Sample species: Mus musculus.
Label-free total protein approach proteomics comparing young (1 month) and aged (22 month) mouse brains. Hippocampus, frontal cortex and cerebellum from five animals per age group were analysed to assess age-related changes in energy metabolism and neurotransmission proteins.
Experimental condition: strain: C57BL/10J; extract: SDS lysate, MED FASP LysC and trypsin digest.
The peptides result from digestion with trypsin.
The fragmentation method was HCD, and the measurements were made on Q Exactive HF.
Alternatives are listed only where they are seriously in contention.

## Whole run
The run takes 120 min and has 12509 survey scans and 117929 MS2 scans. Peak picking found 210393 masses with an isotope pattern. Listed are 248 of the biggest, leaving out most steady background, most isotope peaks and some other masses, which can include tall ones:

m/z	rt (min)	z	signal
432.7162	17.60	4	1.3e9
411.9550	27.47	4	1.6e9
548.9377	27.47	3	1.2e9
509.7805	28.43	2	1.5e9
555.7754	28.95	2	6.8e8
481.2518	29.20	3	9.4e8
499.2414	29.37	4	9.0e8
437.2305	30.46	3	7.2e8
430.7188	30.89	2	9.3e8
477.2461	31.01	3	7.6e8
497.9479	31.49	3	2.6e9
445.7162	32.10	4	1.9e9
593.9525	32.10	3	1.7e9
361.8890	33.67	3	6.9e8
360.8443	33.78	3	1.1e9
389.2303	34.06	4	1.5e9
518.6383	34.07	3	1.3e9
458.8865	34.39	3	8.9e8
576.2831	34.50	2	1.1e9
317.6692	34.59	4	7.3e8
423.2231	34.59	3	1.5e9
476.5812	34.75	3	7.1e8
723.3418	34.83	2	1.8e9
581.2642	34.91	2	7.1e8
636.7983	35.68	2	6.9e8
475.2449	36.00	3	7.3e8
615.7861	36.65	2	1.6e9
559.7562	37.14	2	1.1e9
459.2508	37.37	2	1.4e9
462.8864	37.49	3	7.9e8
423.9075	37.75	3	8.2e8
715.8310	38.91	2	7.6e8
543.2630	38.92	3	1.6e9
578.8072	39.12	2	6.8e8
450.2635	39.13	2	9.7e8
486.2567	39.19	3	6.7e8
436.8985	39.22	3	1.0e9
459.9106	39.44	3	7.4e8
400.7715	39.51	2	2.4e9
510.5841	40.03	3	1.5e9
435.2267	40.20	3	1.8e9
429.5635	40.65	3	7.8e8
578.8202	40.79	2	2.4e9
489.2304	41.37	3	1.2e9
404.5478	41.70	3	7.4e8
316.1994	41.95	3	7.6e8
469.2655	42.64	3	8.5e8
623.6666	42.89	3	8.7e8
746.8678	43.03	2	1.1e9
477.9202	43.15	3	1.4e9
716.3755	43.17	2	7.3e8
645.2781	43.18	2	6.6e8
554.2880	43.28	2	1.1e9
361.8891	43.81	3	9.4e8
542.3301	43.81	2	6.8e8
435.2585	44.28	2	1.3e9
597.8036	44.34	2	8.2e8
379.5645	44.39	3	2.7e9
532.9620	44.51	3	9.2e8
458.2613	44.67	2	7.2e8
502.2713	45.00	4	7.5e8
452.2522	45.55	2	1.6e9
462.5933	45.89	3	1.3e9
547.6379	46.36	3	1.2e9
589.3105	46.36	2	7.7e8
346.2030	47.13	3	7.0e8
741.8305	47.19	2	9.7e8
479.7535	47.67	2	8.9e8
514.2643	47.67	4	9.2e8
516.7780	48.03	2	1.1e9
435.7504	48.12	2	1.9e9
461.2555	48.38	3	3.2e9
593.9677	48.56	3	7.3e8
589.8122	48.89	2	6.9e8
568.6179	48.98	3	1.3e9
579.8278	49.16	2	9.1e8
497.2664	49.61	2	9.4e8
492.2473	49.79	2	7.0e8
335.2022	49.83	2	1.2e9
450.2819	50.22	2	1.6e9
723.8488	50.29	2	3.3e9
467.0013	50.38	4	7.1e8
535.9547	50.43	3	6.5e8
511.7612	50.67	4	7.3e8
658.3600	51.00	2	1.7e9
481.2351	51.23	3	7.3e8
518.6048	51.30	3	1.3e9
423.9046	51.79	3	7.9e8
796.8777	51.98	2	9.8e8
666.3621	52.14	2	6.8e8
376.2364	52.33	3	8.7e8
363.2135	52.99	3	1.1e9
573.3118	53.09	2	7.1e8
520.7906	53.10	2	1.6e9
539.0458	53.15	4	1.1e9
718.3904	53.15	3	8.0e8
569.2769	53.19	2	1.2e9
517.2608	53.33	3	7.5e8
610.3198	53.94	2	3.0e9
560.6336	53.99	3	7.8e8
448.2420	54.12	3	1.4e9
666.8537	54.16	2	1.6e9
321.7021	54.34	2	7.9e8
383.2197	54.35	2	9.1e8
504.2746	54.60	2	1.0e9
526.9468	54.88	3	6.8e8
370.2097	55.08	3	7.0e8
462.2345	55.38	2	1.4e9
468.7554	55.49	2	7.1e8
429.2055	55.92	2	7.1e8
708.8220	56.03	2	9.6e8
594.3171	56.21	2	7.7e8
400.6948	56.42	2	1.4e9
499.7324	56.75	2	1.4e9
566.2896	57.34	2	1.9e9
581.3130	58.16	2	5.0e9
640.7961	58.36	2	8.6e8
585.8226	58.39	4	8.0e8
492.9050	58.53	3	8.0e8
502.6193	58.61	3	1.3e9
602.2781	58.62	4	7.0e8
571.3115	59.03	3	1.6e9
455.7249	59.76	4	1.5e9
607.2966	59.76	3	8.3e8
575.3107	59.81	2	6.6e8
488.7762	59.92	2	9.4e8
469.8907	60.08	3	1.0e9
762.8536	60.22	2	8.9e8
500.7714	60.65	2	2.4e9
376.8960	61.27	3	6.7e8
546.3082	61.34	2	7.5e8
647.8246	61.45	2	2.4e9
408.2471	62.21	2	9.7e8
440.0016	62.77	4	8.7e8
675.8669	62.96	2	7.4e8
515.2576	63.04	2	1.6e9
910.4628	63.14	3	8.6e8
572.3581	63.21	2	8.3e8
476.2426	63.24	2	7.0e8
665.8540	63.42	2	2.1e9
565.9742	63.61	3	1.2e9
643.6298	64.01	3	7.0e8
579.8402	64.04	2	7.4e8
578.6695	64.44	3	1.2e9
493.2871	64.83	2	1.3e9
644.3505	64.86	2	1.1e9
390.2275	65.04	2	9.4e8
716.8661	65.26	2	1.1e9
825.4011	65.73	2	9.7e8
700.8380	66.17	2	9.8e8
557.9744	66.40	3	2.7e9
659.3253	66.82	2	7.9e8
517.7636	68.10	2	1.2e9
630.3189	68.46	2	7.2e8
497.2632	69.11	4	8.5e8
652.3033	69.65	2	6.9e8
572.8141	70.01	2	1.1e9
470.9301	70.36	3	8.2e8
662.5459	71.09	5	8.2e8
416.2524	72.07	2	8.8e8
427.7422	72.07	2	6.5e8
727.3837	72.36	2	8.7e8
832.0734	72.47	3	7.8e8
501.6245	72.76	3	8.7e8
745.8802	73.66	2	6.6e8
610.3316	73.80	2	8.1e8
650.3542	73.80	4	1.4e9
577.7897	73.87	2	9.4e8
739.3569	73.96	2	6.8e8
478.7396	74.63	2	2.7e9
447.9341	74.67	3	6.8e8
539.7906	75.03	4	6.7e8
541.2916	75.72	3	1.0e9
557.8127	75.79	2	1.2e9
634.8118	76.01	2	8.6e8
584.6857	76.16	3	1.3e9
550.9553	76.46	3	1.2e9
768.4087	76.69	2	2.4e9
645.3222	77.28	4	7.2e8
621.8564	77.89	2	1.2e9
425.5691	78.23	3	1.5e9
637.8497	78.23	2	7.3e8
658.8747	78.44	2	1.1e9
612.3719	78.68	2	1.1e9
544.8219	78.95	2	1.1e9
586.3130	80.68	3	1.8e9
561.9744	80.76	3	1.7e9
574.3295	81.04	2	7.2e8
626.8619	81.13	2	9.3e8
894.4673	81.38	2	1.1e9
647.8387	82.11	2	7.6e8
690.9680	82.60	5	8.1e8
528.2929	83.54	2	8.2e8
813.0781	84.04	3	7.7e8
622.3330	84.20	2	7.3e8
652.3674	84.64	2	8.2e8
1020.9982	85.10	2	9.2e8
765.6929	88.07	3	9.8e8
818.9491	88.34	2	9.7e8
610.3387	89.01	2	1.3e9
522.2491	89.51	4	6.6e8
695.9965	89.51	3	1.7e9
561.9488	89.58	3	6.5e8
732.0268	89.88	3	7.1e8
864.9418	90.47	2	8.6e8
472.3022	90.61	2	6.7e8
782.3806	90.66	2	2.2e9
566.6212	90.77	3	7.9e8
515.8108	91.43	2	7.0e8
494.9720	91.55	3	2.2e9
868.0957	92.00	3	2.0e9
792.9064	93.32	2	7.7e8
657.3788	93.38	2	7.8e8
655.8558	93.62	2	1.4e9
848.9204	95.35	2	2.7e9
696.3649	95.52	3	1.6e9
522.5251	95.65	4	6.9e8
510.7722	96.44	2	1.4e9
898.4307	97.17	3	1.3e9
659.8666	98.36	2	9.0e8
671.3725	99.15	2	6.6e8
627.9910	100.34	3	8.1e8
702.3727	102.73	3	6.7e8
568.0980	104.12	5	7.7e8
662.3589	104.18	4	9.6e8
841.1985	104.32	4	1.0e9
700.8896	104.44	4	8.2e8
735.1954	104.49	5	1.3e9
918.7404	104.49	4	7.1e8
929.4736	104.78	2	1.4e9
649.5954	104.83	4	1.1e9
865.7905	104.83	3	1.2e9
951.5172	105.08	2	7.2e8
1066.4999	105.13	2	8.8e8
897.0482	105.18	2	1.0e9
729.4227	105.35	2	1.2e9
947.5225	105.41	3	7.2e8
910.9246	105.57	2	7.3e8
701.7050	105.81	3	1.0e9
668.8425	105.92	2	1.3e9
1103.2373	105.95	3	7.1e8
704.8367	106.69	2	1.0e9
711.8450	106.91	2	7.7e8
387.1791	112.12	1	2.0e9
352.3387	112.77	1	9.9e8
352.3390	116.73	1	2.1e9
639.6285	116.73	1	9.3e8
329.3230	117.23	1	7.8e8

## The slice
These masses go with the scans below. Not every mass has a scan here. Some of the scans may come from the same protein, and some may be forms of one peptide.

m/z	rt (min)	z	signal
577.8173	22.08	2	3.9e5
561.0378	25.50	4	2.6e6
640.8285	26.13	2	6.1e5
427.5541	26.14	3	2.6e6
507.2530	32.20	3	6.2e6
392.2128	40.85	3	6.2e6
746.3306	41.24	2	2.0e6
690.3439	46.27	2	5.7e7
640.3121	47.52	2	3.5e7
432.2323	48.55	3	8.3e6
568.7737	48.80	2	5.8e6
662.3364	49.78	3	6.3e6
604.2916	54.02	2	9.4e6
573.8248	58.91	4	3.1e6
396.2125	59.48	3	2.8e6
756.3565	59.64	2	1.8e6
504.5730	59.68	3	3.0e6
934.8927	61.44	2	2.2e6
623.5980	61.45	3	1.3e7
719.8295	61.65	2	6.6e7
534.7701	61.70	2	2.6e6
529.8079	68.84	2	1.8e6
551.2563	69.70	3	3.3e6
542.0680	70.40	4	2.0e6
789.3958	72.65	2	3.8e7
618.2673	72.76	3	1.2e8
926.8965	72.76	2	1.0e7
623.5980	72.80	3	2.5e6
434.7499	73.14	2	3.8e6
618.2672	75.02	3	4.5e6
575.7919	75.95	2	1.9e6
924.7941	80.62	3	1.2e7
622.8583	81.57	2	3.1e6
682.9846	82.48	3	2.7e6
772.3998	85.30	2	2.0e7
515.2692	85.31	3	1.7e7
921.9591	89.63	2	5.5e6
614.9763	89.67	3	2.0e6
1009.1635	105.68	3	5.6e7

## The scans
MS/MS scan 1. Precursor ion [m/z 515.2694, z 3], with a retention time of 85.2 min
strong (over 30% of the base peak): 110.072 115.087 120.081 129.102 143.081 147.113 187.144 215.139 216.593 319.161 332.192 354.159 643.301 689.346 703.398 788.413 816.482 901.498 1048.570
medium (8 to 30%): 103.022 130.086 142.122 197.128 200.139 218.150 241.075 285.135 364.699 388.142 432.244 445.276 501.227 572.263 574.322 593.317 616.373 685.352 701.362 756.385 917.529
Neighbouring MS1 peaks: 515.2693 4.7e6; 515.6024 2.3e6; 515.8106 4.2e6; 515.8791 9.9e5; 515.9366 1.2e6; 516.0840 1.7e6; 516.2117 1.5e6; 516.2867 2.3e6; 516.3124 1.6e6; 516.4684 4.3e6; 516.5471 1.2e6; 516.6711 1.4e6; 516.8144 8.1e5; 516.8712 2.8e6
Assignments:
147.113: y1+ +K
218.150: y2+ +A
332.192: y3+ +N
445.276: y4+ +L
574.322: y5+ +E
689.346: y6+ +D
788.413: y7+ +V
901.498: y8+ +I
1048.570: y9+ +F
593.317: y10++ +H
701.362: y12++ +LC
143.081: b2+ +AA
643.301: b6+
756.385: b7+ +I
129.102: y1-H2O+
130.086: y1-NH3+
200.139: y2-H2O+
115.087: a2+
241.075: internal-CH
285.135: internal-HF
354.159: internal-LCH
388.142: internal-CHF
501.227: internal-LCHF
110.072: Imm-H
120.081: Imm-F
Candidates:
1. AALCHFIVDELNAK: 0.99
Likely co-fragmented peptide: LTLSALLDGK [z=2] - b2+ 215.139, y3+ 319.161, y4+ 432.244, y7+ 703.398, y8+ 816.482, y9+ 917.529

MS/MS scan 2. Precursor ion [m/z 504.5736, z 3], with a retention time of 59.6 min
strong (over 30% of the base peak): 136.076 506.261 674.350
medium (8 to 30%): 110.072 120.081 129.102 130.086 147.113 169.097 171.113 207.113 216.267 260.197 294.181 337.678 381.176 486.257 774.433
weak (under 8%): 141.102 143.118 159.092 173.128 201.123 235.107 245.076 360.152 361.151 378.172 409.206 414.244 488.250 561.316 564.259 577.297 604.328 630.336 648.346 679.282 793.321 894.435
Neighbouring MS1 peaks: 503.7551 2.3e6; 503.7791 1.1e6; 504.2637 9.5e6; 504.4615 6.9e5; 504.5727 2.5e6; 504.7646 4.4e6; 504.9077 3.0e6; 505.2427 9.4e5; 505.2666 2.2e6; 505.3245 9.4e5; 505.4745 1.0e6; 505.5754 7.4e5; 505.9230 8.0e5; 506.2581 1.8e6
Assignments:
147.113: y1+ +K
564.259: y4+ +WQC
679.282: y5+ +D
793.321: y6+ +N
414.244: b4+
561.316: b5+ +F
648.346: b6+ +S
129.102: y1-H2O+
130.086: y1-NH3+
361.151: y3-NH3+
630.336: b6-H2O+
120.081: Imm-F
159.092: Imm-W
Candidates:
1. SRGLFSANDWQCK: 0.99

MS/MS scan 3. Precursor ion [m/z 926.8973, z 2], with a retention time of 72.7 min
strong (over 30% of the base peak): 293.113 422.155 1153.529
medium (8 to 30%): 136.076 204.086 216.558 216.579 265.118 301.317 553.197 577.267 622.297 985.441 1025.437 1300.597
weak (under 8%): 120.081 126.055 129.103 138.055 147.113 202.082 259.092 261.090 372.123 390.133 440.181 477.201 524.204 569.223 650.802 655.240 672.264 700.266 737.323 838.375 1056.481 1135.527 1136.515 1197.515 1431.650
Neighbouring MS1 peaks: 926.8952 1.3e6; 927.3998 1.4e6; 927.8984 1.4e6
Assignments:
147.113: y1+ +K
622.297: y5+
737.323: y6+ +D
838.375: y7+ +T
985.441: y8+ +F
1056.481: y9+ +A
1153.529: y10+ +P
577.267: y10++
1300.597: y11+ +F
650.802: y11++
1431.650: y12+ +M
293.113: b2+ +YE
422.155: b3+ +E
553.197: b4+ +M
700.266: b5+ +F
129.103: y1-H2O+
1135.527: y10-H2O+
265.118: a2+
259.092: internal-EE
261.090: internal-EM
372.123: internal-EEM-H2O
390.133: internal-EEM
120.081: Imm-F
136.076: Imm-Y
Candidates:
1. YEEMFPAFTDSRECK: 0.99

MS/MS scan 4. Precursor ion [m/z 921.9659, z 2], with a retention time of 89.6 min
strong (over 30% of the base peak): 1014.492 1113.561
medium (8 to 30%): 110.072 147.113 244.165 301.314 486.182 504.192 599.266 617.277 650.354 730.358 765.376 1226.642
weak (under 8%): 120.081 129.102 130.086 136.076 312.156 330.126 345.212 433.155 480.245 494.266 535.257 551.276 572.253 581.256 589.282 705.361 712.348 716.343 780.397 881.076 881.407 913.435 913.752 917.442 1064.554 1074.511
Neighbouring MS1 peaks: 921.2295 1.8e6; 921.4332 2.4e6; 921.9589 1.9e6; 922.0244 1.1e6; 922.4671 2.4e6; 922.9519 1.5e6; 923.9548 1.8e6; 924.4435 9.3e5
Assignments:
147.113: y1+ +K
535.257: y5+
705.361: y7+ +AV
917.442: y9+ +PD
1014.492: y10+ +P
1113.561: y11+ +V
1226.642: y12+ +I
433.155: b4+
504.192: b5+ +A
617.277: b6+ +L
730.358: b7+ +I
129.102: y1-H2O+
130.086: y1-NH3+
486.182: b5-H2O+
599.266: b6-H2O+
712.348: b7-H2O+
589.282: a6+
913.435: prec-NH3++
480.245: internal-PPDAV
Candidates:
1. SSEEALIVPPDAVAVDCK: 0.90

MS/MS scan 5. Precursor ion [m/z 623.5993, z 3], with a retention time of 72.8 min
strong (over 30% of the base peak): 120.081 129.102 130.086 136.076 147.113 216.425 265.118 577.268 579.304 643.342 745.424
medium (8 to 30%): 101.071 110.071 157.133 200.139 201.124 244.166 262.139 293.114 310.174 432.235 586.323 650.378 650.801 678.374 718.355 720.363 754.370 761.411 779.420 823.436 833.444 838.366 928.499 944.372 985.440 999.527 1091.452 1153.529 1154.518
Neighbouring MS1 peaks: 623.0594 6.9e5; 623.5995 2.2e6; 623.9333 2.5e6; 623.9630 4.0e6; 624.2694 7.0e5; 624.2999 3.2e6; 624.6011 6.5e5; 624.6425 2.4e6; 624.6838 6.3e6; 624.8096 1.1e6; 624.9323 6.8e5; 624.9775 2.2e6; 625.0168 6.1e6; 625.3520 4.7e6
Relative to scan 3, the neutral mass is about 16.00 Da heavier. The peaks in common include that scan's b2+, y1+, y7+, y8+, y10+, y10++ and y11++.
Assignments:
147.113: y1+ +K
838.366: y7+
985.440: y8+ +F
1153.529: y10+ +PA
577.268: y10++
650.801: y11++ +F
293.114: b2+ +YE
129.102: y1-H2O+
130.086: y1-NH3+
265.118: a2+
120.081: Imm-F
136.076: Imm-Y
Candidates:
1. YEEM[+15.9949]FPAFTDSRECK: 0.90

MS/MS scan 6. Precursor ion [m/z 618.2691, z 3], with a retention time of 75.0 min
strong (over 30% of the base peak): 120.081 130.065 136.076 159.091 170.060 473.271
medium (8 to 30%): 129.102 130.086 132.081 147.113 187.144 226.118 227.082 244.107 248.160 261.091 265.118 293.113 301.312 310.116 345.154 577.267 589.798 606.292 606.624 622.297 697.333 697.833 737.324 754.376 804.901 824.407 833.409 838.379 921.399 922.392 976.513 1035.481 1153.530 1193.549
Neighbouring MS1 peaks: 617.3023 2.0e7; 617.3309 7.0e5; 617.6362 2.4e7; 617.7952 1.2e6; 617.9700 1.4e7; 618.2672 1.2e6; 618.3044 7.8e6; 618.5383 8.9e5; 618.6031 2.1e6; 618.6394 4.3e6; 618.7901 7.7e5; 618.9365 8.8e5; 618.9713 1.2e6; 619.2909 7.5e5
Same neutral mass as scan 3, in a different charge state, but 2 min later. The peaks in common include that scan's b2+, y1+, y5+, y6+, y7+, y10+ and y10++.
Assignments:
147.113: y1+ +K
622.297: y5+
737.324: y6+ +D
838.379: y7+ +T
1153.530: y10+ +PAF
577.267: y10++
293.113: b2+ +YE
129.102: y1-H2O+
130.086: y1-NH3+
265.118: a2+
120.081: Imm-F
136.076: Imm-Y
Candidates:
1. YEEMFPAFTDSRECK: 0.90

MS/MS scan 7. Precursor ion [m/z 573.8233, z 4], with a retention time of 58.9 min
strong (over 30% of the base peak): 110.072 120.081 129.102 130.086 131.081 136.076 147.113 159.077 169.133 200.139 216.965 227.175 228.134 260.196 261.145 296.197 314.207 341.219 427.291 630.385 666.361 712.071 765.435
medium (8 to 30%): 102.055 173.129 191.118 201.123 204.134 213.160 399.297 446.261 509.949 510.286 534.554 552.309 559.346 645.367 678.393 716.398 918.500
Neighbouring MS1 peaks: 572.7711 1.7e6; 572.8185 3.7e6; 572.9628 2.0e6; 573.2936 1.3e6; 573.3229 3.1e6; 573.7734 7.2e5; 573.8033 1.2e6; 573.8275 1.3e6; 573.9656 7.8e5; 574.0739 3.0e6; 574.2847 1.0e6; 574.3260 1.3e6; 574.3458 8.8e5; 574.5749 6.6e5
Assignments:
147.113: y1+ +K
552.309: y9++
666.361: y11++ +LD
509.949: y13+++ +PV
645.367: y16+++ +LRH
678.393: y17+++ +V
712.071: y18+++ +T
159.077: b2+ +SA
765.435: b7+
129.102: y1-H2O+
130.086: y1-NH3+
131.081: a2+
296.197: internal-TVL-H2O
314.207: internal-TVL
102.055: Imm-E
110.072: Imm-H
510.286: y13+++ M+1
Candidates:
1. SATVLRHPVLDESLIREQTK: 0.90

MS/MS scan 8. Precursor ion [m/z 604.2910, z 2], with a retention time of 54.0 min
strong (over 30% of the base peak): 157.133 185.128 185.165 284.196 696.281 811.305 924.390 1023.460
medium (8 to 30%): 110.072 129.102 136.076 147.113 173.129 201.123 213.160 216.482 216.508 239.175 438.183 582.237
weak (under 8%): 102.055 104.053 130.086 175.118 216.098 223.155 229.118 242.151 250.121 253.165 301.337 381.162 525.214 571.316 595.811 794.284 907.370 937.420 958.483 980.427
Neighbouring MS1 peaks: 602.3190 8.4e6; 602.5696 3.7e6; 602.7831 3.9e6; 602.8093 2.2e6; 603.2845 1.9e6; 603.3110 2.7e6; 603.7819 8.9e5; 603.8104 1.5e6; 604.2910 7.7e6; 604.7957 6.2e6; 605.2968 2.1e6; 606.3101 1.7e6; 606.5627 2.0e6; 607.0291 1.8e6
Assignments:
147.113: y1+ +K
250.121: y2+ +C
381.162: y3+ +M
438.183: y4+ +G
525.214: y5+ +S
582.237: y6+ +G
696.281: y7+ +N
811.305: y8+ +D
924.390: y9+ +I
1023.460: y10+ +V
185.128: b2+ +AL
284.196: b3+ +V
129.102: y1-H2O+
130.086: y1-NH3+
794.284: y8-NH3+
907.370: y9-NH3+
157.133: a2+
185.165: internal-LV-CO
201.123: internal-ID-CO
213.160: internal-LV
229.118: internal-ID
104.053: Imm-M
Candidates:
1. ALVIDNGSGMCK: 0.99

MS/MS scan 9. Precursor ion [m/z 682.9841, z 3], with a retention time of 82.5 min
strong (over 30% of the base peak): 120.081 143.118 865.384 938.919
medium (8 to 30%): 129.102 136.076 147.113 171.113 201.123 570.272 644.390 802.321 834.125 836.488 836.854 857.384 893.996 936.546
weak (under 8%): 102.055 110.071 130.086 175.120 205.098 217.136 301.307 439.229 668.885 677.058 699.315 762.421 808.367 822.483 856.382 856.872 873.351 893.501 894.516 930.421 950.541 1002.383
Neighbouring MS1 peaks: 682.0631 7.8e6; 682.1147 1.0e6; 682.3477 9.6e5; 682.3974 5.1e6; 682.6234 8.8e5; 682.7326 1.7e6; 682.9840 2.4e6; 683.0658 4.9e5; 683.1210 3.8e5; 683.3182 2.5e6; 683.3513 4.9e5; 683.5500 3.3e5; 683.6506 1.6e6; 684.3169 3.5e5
Assignments:
175.120: y1+ +R
439.229: y3+ +YT
570.272: y4+ +M
699.315: y5+ +E
802.321: y6+ +C
873.351: y7+ +A
1002.383: y8+ +E
808.367: y13++
865.384: y15++ +GG
938.919: y16++ +F
171.113: b2+ +GL
856.382: y15-H2O++
856.872: y15-NH3++
930.421: y16-NH3++
143.118: a2+
205.098: internal-FG
102.055: Imm-E
120.081: Imm-F
136.076: Imm-Y
Candidates:
1. GLFGGNTRIEEACEMYTR: 0.99

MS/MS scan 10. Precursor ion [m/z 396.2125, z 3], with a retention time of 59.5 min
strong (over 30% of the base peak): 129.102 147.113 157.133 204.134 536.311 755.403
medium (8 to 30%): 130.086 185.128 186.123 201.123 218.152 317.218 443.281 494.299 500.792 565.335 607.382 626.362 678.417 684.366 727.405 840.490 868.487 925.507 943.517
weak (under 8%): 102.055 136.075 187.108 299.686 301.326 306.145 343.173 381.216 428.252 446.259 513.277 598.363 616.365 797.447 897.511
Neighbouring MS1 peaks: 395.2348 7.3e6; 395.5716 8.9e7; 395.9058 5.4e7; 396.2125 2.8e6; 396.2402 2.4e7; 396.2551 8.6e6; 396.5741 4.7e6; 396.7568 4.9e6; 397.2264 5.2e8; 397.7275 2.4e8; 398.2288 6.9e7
Assignments:
147.113: y1+ +K
204.134: y3++ +FL
494.299: y4+ +S
755.403: y6+ +NF
186.123: b2+ +KG
129.102: y1-H2O+
130.086: y1-NH3+
Candidates:
1. KGM[+15.9949]VNFSFLK: 0.55
2. LSVSNMVHTAK: 0.15
More than one sequence is compatible with the scan.

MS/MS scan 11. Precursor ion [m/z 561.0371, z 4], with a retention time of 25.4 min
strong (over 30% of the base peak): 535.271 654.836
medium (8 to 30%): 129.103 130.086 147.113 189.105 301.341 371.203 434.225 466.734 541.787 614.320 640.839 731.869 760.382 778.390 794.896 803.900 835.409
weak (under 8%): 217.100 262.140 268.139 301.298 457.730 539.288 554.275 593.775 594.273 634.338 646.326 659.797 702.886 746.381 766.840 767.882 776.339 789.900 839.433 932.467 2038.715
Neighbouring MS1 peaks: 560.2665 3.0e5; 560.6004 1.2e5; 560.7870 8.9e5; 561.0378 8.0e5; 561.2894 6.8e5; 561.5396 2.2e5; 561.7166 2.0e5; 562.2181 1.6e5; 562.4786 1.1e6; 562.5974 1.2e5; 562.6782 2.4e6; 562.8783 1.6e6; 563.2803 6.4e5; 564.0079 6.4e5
Assignments: no assignments
Candidates: unknown

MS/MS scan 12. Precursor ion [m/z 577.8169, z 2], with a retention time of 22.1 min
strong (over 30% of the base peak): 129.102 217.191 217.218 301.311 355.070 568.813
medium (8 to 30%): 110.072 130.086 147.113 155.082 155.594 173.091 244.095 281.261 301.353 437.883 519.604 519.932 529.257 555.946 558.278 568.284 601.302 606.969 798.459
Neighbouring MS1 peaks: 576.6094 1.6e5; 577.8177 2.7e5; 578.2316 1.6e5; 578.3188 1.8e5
Assignments: no assignments
Candidates: no reliable match

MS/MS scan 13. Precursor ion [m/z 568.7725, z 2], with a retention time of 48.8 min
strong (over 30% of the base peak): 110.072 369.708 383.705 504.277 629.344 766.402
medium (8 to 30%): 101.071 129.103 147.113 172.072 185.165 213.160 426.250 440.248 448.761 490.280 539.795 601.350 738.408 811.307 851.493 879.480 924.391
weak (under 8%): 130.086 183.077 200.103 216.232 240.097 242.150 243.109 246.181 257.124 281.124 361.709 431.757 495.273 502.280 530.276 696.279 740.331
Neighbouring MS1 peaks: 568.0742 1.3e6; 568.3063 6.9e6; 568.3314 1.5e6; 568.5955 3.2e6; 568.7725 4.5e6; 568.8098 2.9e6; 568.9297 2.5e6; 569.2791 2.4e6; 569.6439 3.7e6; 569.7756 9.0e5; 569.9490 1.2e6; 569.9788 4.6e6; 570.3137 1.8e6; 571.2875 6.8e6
Relative to scan 8, this peptide measures about 71.04 Da lighter. The peaks in common include scan 8's y1+, y7+, y8+ and y9+. Shifted by that mass: that scan's b3+ to 213.160 (b2+ here).
Assignments:
147.113: y1+ +K
696.279: y7+
811.307: y8+ +D
924.391: y9+ +I
213.160: b2+ +LV
129.103: y1-H2O+
130.086: y1-NH3+
185.165: a2+
Candidates:
1. LVIDNGSGMCK: 0.80

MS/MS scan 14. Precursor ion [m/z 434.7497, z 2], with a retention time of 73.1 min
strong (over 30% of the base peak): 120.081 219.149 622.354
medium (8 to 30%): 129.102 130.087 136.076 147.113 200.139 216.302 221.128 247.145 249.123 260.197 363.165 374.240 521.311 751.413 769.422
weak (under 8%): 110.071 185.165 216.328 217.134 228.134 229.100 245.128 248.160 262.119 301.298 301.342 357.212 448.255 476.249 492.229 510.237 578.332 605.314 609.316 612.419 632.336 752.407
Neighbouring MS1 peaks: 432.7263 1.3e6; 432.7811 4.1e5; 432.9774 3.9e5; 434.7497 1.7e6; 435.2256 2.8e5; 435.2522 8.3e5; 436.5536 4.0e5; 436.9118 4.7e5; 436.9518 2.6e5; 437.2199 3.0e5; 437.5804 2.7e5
Assignments:
147.113: y1+ +K
260.197: y2+ +I
374.240: y3+ +N
521.311: y4+ +F
622.354: y5+ +T
769.422: y6+ +F
247.145: b2+ +VF
129.102: y1-H2O+
130.087: y1-NH3+
357.212: y3-NH3+
751.413: y6-H2O+
752.407: y6-NH3+
219.149: a2+
200.139: internal-NI-CO
221.128: internal-FT-CO
228.134: internal-NI
249.123: internal-FT
262.119: internal-FN
363.165: internal-TFN
476.249: internal-TFNI
510.237: internal-FTFN
120.081: Imm-F
Candidates:
1. VFTFNIK: 0.99

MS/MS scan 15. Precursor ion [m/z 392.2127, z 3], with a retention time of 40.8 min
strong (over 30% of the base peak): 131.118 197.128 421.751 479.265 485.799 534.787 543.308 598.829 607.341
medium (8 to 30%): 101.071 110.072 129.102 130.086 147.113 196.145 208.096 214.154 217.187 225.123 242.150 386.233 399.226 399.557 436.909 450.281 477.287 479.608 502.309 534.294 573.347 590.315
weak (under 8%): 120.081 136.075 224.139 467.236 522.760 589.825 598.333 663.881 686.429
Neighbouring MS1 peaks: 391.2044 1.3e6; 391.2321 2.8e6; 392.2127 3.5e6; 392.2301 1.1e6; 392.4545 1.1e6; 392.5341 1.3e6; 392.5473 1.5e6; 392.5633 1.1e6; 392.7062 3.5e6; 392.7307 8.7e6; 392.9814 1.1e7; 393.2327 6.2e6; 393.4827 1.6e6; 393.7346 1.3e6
Assignments:
147.113: y1+ +K
467.236: y8++
242.150: b2+ +LQ
129.102: y1-H2O+
130.086: y1-NH3+
522.760: y9-NH3++
224.139: b2-H2O+
225.123: b2-NH3+
214.154: a2+
101.071: Imm-Q
Candidates:
1. LQGEIDRCLK: 0.60

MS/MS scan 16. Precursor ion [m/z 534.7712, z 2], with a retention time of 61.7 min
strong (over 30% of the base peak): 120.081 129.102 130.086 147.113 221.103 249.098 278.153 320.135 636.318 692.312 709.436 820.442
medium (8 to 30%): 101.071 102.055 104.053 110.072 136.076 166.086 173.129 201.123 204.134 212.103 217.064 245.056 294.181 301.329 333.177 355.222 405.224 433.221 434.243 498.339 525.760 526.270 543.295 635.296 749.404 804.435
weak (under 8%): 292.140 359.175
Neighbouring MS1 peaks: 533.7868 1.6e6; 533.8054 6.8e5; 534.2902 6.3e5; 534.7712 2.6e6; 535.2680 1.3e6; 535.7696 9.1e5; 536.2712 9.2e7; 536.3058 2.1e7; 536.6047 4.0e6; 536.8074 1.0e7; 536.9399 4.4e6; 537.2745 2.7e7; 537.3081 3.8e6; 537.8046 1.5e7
Assignments:
147.113: y1+ +K
278.153: y2+ +M
434.243: y4+ +GV
636.318: y6+ +CV
749.404: y7+ +L
820.442: y8+ +A
249.098: b2+ +[-17.0265]-QH
320.135: b3+ +A
433.221: b4+ +L
635.296: b6+ +CV
692.312: b7+ +G
129.102: y1-H2O+
130.086: y1-NH3+
221.103: a2+
292.140: a3+
405.224: a4+
525.760: prec-H2O++
359.175: internal-CVGV
101.071: Imm-Q
104.053: Imm-M
110.072: Imm-H
Candidates:
1. [-17.0265]-QHALCVGVMK: 0.99

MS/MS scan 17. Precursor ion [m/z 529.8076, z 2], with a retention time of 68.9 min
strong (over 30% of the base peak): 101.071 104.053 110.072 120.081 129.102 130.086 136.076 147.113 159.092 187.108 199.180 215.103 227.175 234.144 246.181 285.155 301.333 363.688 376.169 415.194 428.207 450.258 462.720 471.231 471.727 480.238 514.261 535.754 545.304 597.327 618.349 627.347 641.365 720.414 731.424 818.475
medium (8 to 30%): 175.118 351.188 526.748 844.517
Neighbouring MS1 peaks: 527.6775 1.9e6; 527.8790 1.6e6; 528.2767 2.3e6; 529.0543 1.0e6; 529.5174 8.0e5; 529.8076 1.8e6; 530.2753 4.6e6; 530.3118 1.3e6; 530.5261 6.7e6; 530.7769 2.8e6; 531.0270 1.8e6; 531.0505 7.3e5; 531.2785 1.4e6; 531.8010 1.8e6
Assignments:
147.113: y1+ +K
618.349: y5+
731.424: y6+ +L
844.517: y7+ +I
215.103: b2+ +DV
129.102: y1-H2O+
130.086: y1-NH3+
187.108: a2+
101.071: Imm-Q
Candidates:
1. DVILTLQEK: 0.99

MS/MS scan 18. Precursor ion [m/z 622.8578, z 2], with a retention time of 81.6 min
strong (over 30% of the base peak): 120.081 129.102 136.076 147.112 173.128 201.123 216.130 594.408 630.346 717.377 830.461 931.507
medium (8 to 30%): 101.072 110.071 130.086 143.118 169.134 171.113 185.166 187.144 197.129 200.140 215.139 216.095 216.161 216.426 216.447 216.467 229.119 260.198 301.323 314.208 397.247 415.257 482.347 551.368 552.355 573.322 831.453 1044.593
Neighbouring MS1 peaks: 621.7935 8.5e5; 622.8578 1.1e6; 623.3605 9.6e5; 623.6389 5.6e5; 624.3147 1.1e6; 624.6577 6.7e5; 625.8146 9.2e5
Assignments:
147.112: y1+ +K
260.198: y2+ +L
573.322: y5+ +PDT
630.346: y6+ +G
717.377: y7+ +S
830.461: y8+ +L
931.507: y9+ +T
1044.593: y10+ +L
201.123: b2+ +SL
314.208: b3+ +L
415.257: b4+ +T
129.102: y1-H2O+
130.086: y1-NH3+
397.247: b4-H2O+
173.128: a2+
187.144: internal-LT-CO
197.129: internal-LT-H2O
215.139: internal-LT
Candidates:
1. SLLTLSGPDTLK: 0.99

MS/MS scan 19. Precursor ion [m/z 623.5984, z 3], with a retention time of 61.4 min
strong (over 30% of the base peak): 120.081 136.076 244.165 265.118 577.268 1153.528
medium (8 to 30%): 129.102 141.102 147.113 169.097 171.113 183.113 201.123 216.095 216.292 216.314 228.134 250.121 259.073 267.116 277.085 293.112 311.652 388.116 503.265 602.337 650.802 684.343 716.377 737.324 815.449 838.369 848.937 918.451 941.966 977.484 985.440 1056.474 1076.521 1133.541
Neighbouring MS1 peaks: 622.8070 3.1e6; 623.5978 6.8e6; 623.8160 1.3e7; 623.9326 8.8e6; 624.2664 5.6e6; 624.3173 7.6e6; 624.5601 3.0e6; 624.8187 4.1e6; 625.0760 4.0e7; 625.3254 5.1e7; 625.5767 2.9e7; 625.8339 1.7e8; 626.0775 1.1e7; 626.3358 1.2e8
Same precursor as scan 5, but 11 min earlier. Recurring here: scan 5's b2+, y1+, y7+, y8+, y10+, y10++ and y11++.
Assignments:
147.113: y1+ +K
250.121: y2+ +C
311.652: y5++ +SRE
737.324: y6+ +D
838.369: y7+ +T
985.440: y8+ +F
1056.474: y9+ +A
1153.528: y10+ +P
577.268: y10++
650.802: y11++ +F
293.112: b2+ +YE
129.102: y1-H2O+
265.118: a2+
141.102: internal-PA-CO
169.097: internal-PA
259.073: internal-EM[+15.9949]-H2O
277.085: internal-EM[+15.9949]
120.081: Imm-F
136.076: Imm-Y
Candidates:
1. YEEM[+15.9949]FPAFTDSRECK: 0.99

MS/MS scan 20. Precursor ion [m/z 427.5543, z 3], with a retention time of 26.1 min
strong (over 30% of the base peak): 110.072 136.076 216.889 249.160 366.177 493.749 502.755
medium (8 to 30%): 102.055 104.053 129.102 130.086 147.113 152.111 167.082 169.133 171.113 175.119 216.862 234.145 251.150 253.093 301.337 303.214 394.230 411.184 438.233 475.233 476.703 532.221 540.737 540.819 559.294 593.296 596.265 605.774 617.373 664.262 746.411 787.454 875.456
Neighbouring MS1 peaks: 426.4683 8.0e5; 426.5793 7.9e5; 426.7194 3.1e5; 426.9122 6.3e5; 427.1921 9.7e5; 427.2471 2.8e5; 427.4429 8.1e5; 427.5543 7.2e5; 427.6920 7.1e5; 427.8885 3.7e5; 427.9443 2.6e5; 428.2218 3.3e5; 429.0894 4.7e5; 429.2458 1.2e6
Assignments:
147.113: y1+ +K
234.145: y2+ +S
617.373: y5+ +NRL
746.411: y6+ +E
875.456: y7+ +E
438.233: y7++
502.755: y8++ +E
559.294: y9++ +I
129.102: y1-H2O+
130.086: y1-NH3+
493.749: y8-H2O++
249.160: a2+
102.055: Imm-E
136.076: Imm-Y
Candidates:
1. YIEEENRLSK: 0.99

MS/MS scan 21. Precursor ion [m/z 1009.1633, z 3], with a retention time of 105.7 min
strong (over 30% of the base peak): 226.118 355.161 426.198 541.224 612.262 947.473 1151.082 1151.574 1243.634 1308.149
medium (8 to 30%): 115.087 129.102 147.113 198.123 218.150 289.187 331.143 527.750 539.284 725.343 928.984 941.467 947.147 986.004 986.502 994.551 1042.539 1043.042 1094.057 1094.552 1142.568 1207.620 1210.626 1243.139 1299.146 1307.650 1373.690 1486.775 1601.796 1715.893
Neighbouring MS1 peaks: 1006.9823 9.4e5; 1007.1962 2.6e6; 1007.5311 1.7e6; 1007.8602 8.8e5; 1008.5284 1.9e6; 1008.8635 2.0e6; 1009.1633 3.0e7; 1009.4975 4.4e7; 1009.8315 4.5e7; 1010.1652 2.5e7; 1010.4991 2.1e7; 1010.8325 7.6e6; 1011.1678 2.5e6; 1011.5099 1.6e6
Assignments:
147.113: y1+ +K
218.150: y2+ +A
289.187: y3+ +A
994.551: y9+
1210.626: y11+ +TD
1373.690: y12+ +Y
1486.775: y13+ +I
1601.796: y14+ +D
928.984: y17++ +AAI
986.004: y18++ +N
1042.539: y19++ +L
1094.057: y20++ +C
1151.082: y21++ +N
1207.620: y22++ +I
1243.139: y23++ +A
1307.650: y24++ +E
947.147: y26+++ +PQ
541.224: b5+
612.262: b6+ +A
725.343: b7+ +I
129.102: y1-H2O+
1142.568: y21-NH3++
1299.146: y24-NH3++
331.143: internal-INC
355.161: internal-PQE
426.198: internal-PQEA
539.284: internal-PQEAI
986.502: y18++ M+1
1043.042: y19++ M+1
1094.552: y20++ M+1
1151.574: y21++ M+1
1243.634: y23++ M+1
1308.149: y24++ M+1
Candidates:
1. ADPQEAINCLNAAIDIYTDMGRFTIAAK: 0.99

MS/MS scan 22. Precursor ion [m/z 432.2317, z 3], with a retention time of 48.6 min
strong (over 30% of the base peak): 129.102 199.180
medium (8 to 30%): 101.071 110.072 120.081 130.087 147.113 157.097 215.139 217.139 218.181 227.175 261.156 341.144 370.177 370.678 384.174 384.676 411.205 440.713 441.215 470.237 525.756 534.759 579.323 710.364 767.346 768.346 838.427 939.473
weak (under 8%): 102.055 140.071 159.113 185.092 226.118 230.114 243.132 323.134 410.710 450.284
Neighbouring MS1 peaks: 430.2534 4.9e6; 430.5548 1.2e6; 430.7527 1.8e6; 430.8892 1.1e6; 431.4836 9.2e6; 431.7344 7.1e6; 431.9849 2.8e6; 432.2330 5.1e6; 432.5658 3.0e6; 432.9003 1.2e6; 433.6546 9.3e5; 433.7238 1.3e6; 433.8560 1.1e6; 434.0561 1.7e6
Assignments:
147.113: y1+ +K
450.284: y3+ +RF
579.323: y4+ +E
710.364: y5+ +M
838.427: y6+ +Q
939.473: y7+ +T
470.237: y7++
534.759: y8++ +E
227.175: b2+ +LI
129.102: y1-H2O+
130.087: y1-NH3+
410.710: y6-H2O++
411.205: y6-NH3++
525.756: y8-H2O++
199.180: a2+
101.071: Imm-Q
102.055: Imm-E
120.081: Imm-F
Candidates:
1. LIETQMERFK: 0.99

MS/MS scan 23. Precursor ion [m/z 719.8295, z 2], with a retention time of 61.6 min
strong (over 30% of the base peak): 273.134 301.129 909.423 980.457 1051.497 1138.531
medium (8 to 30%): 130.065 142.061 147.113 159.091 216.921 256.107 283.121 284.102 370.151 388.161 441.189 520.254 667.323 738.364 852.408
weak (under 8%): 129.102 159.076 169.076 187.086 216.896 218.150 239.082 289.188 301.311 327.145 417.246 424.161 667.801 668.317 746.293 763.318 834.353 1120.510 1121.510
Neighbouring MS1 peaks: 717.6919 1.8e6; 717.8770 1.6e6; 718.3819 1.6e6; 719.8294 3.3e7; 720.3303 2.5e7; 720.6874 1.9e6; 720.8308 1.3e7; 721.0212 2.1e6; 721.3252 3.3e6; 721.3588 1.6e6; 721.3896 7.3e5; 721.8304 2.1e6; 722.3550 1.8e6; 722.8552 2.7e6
Assignments:
147.113: y1+ +K
218.150: y2+ +A
289.188: y3+ +A
417.246: y4+ +Q
520.254: y5+ +C
667.323: y6+ +F
738.364: y7+ +A
852.408: y8+ +N
909.423: y9+ +G
980.457: y10+ +A
1051.497: y11+ +A
1138.531: y12+ +S
301.129: b2+ +NW
388.161: b3+ +S
129.102: y1-H2O+
1120.510: y12-H2O+
1121.510: y12-NH3+
283.121: b2-H2O+
284.102: b2-NH3+
370.151: b3-H2O+
441.189: b4-H2O+
273.134: a2+
159.076: internal-SA
159.091: Imm-W
Candidates:
1. NWSAAGNAFCQAAK: 0.99

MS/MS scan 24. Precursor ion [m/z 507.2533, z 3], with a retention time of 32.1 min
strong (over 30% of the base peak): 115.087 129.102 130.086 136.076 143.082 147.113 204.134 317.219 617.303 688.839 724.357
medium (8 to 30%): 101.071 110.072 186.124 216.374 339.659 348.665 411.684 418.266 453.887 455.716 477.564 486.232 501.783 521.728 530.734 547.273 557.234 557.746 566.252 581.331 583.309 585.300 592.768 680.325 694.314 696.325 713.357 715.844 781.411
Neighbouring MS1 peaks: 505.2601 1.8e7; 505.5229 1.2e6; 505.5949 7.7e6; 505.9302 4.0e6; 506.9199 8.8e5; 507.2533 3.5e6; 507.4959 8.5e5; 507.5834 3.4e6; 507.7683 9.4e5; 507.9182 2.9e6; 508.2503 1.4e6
Assignments:
147.113: y1+ +K
547.273: y5+
694.314: y6+ +M[+15.9949]
486.232: b4+
585.300: b5+ +V
713.357: b6+ +Q
129.102: y1-H2O+
130.086: y1-NH3+
696.325: b6-NH3+
101.071: Imm-Q
Candidates:
1. EREAVQLM[+15.9949]AEAEK: 0.99

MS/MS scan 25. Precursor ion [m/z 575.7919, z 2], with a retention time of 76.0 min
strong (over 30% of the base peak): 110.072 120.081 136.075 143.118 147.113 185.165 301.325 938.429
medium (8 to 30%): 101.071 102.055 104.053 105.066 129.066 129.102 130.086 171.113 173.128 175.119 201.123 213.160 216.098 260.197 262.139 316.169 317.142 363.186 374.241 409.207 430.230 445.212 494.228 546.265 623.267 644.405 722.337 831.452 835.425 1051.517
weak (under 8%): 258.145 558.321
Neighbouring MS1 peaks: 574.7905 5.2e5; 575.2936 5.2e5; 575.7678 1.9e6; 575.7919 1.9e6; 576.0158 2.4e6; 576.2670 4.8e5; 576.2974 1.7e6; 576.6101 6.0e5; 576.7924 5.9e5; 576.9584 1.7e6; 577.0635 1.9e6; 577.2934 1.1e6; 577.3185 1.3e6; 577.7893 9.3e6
Assignments:
147.113: y1+ +K
363.186: y3+ +SE
494.228: y4+ +M
623.267: y5+ +E
722.337: y6+ +V
835.425: y7+ +L
938.429: y8+ +C
1051.517: y9+ +L
213.160: b2+ +VL
316.169: b3+ +C
129.102: y1-H2O+
130.086: y1-NH3+
258.145: y2-H2O+
409.207: y7-H2O++
185.165: a2+
445.212: internal-CLVE
102.055: Imm-E
104.053: Imm-M
Candidates:
1. VLCLVEMSEK: 0.90

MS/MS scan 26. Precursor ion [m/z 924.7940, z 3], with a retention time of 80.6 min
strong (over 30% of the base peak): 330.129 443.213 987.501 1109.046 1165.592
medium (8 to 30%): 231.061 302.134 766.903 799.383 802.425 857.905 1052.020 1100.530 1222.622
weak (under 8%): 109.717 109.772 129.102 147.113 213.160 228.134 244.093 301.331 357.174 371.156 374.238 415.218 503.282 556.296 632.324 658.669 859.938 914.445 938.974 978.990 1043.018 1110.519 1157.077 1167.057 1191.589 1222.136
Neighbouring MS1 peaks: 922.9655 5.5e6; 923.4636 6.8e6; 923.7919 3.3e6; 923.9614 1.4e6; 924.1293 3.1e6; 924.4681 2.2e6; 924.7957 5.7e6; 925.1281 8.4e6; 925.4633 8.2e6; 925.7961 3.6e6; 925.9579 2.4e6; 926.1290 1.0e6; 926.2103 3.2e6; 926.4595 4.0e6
Assignments:
147.113: y1+ +K
374.238: y3+ +NI
503.282: y4+ +E
632.324: y5+ +E
766.903: y13++
802.425: y14++ +A
859.938: y15++ +D
938.974: y17++ +SA
987.501: y18++ +P
1052.020: y19++ +E
1109.046: y20++ +N
1165.592: y21++ +L
1222.136: y22++ +I
231.061: b2+ +DD
330.129: b3+ +V
443.213: b4+ +I
556.296: b5+ +L
799.383: b7+ +NE
129.102: y1-H2O+
415.218: y7-NH3++
978.990: y18-NH3++
1043.018: y19-H2O++
1100.530: y20-NH3++
1157.077: y21-NH3++
302.134: a3+
213.160: internal-VI
228.134: internal-LN
244.093: internal-NE
357.174: internal-LNE
371.156: internal-PSAD
Candidates:
1. DDVILNEPSADAPAARYQTIEENIK: 0.99

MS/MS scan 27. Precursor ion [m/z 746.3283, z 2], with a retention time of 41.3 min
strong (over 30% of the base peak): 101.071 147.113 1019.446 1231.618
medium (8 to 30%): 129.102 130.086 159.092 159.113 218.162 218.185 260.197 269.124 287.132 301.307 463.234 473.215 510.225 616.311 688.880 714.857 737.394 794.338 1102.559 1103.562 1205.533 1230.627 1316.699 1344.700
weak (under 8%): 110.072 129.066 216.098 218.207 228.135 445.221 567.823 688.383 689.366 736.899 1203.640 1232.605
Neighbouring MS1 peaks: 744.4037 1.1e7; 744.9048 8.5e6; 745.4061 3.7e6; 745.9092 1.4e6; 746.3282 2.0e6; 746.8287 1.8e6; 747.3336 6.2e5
Assignments:
147.113: y1+ +K
463.234: y4+ +MGQ
794.338: y7+ +ESD
1019.446: y9+ +PQ
510.225: y9++
1205.533: y10+ +W
287.132: b3+ +ASQ
473.215: b4+ +W
129.102: y1-H2O+
130.086: y1-NH3+
445.221: y4-H2O+
269.124: b3-H2O+
216.098: internal-SQ
101.071: Imm-Q
159.092: Imm-W
Candidates:
1. ASQWPQESDMGQK: 0.90

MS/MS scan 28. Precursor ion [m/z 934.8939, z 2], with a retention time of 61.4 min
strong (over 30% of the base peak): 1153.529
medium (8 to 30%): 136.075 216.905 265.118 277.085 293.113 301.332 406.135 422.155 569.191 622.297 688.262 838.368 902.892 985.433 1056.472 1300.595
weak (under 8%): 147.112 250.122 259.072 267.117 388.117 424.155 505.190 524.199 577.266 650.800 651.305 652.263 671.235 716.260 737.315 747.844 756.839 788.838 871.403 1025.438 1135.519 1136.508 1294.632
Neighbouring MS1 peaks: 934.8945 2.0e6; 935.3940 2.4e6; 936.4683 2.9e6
The same neutral mass as scan 19, at another charge and at about the same time. Recurring here: that scan's y2+, y6+, y7+, y8+, y9+, y10+, y10++ and y11++.
Assignments:
147.112: y1+ +K
250.122: y2+ +C
622.297: y5+ +SRE
737.315: y6+ +D
838.368: y7+ +T
985.433: y8+ +F
1056.472: y9+ +A
1153.529: y10+ +P
577.266: y10++
1300.595: y11+ +F
650.800: y11++
788.838: y13++ +EM[+15.9949]
293.113: b2+ +YE
422.155: b3+ +E
569.191: b4+ +M[+15.9949]
716.260: b5+ +F
1135.519: y10-H2O+
1136.508: y10-NH3+
756.839: y13-CH4SO++
505.190: b4-CH4SO+
652.263: b5-CH4SO+
265.118: a2+
688.262: a5+
902.892: prec-CH4SO++
259.072: internal-EM[+15.9949]-H2O
277.085: internal-EM[+15.9949]
424.155: internal-EM[+15.9949]F
136.075: Imm-Y
651.305: y11++ M+1
Candidates:
1. YEEM[+15.9949]FPAFTDSRECK: 0.99

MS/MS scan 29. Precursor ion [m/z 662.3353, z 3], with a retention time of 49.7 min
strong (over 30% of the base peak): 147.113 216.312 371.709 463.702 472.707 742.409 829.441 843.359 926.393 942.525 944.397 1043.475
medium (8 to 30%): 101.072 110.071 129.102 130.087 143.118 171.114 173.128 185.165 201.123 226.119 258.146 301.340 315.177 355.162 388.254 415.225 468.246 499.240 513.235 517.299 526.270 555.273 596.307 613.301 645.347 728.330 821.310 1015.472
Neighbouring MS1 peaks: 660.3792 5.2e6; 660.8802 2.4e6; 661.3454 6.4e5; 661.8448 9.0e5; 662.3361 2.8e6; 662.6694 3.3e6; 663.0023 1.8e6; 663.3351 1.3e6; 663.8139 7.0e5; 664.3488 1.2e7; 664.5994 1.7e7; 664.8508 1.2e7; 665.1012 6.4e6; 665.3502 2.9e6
Assignments:
147.113: y1+ +K
388.254: y3+ +LQ
517.299: y4+ +E
742.409: y6+ +PQ
371.709: y6++
829.441: y7+ +S
415.225: y7++
942.525: y8+ +L
315.177: b3+ +RAS
526.270: b5+ +PN
613.301: b6+ +S
728.330: b7+ +D
843.359: b8+ +D
472.707: b9++ +T
1043.475: b10+ +V
129.102: y1-H2O+
130.087: y1-NH3+
258.146: y2-NH3+
926.393: b9-H2O+
463.702: b9-H2O++
513.235: b10-H2O++
173.128: internal-TV-CO
201.123: internal-TV
226.119: internal-PQ
355.162: internal-PQE
468.246: internal-PQEL
596.307: internal-PQELQ
101.072: Imm-Q
Candidates:
1. RASPNSDDTVLSPQELQK: 0.99

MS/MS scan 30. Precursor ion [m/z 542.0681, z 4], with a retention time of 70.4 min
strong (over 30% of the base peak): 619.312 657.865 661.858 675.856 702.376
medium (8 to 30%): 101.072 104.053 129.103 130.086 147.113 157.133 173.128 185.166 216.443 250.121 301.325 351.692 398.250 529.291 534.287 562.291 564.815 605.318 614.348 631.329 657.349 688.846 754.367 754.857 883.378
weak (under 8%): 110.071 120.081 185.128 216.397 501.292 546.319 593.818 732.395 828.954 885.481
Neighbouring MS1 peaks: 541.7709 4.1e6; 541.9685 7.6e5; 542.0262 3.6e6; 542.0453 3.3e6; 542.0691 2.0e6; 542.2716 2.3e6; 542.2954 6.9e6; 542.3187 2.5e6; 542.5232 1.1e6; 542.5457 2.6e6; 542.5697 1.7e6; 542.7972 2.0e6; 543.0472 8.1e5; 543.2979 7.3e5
Assignments:
147.113: y1+ +K
564.815: y9++
614.348: y10++ +V
657.865: y11++ +S
185.128: b2+ +AL
129.103: y1-H2O+
130.086: y1-NH3+
157.133: a2+
101.072: Imm-Q
Candidates:
1. ALIVLNNLSVNAENQRRLK: 0.90

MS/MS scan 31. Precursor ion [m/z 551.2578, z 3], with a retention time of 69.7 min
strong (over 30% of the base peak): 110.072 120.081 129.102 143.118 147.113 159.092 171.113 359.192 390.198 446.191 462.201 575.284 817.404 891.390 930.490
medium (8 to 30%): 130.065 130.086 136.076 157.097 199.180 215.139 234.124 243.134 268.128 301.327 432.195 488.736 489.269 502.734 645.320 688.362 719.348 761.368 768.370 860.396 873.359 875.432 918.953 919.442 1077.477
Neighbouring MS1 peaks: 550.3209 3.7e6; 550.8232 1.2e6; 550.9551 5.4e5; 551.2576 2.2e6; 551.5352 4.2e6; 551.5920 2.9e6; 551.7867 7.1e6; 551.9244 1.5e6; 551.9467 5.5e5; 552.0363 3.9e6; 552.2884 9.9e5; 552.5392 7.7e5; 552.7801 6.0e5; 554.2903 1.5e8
Assignments:
147.113: y1+ +K
359.192: y3+ +PD
462.201: y4+ +C
575.284: y5+ +I
761.368: y6+ +W
719.348: b6+
891.390: b8+ +GD
1077.477: b9+ +W
129.102: y1-H2O+
130.086: y1-NH3+
234.124: a2+
120.081: Imm-F
159.092: Imm-W
Candidates:
1. NFRVSDGDWICPDK: 0.90

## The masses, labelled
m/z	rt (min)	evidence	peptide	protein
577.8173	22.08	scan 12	unassigned	-
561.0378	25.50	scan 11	unassigned	-
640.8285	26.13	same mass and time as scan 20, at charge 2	YIEEENRLSK	Mctp1
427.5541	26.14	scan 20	YIEEENRLSK	Mctp1
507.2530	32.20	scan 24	EREAVQLM[+15.9949]AEAEK	Napb
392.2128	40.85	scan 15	LQGEIDRCLK (uncertain)	Cnot3, if the peptide is right
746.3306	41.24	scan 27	ASQWPQESDMGQK	Sun1
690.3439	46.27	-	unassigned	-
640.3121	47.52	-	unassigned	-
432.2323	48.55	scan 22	LIETQMERFK	Cnot3
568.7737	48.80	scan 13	LVIDNGSGMCK (uncertain)	Actg1, if the peptide is right
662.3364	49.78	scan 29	RASPNSDDTVLSPQELQK	Armcx3
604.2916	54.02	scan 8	ALVIDNGSGMCK	Actg1
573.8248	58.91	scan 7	SATVLRHPVLDESLIREQTK	Sun1
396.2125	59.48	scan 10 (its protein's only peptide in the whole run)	KGM[+15.9949]VNFSFLK (uncertain)	Lrrc74a, if the peptide is right (rests on one peptide)
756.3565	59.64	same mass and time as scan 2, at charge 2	SRGLFSANDWQCK	Zranb2
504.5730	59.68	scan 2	SRGLFSANDWQCK	Zranb2
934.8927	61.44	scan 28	YEEM[+15.9949]FPAFTDSRECK	Napb
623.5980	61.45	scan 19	YEEM[+15.9949]FPAFTDSRECK	Napb
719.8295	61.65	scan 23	NWSAAGNAFCQAAK	Napb
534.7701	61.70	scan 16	[-17.0265]-QHALCVGVMK	Mcts1
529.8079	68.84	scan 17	DVILTLQEK	Frmpd4
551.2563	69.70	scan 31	NFRVSDGDWICPDK	Zranb2
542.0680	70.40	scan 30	ALIVLNNLSVNAENQRRLK	Armcx3
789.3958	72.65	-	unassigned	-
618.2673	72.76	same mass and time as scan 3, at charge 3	YEEMFPAFTDSRECK	Napb
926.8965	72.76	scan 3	YEEMFPAFTDSRECK	Napb
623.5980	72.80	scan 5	YEEM[+15.9949]FPAFTDSRECK	Napb
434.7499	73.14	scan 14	VFTFNIK	Mctp1
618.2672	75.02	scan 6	YEEMFPAFTDSRECK	Napb
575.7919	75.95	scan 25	VLCLVEMSEK	Armcx3
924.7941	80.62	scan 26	DDVILNEPSADAPAARYQTIEENIK	Itm2b
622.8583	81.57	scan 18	SLLTLSGPDTLK	Frmpd4
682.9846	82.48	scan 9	GLFGGNTRIEEACEMYTR	Napb
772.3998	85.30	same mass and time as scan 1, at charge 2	AALCHFIVDELNAK	Napb
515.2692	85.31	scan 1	AALCHFIVDELNAK	Napb
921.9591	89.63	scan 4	SSEEALIVPPDAVAVDCK	Itm2b
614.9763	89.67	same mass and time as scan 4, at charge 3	SSEEALIVPPDAVAVDCK	Itm2b
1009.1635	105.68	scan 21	ADPQEAINCLNAAIDIYTDMGRFTIAAK	Napb

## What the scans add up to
- Scans 1, 3, 5, 6, 9, 19, 21, 23, 24 and 28: 6 peptides of Beta-soluble NSF attachment protein (Napb, P28663). These scans cover residues 7-19, 30-47, 57-70, 95-122, 209-222 and 228-242 of its 298 residues.
- Scans 2 and 31: 2 peptides of Zinc finger Ran-binding domain-containing protein 2 (Zranb2, Q9R020). These scans cover residues 5-18 and 60-72 of its 330 residues.
- Scans 4 and 26: 2 peptides of Integral membrane protein 2B (Itm2b, O89051). These scans cover residues 22-39 and 96-120 of its 266 residues.
- Scans 7 and 27: 2 peptides of SUN domain-containing protein 1 (Sun1, Q9D666). These scans cover residues 127-146 and 481-493 of its 913 residues.
- Scans 14 and 20: 2 peptides of Multiple C2 and transmembrane domain-containing protein 1 (Mctp1, E9PV86). These scans cover residues 628-634 and 714-723 of its 951 residues.
- Scans 17 and 18: 2 peptides of FERM and PDZ domain-containing protein 4 (Frmpd4, A2AFR3). These scans cover residues 228-236 and 629-640 of its 1320 residues.
- Scans 25, 29 and 30: 3 peptides of Armadillo repeat-containing X-linked protein 3 (Armcx3, Q8BHS6). These scans cover residues 108-135 and 183-201 of its 379 residues.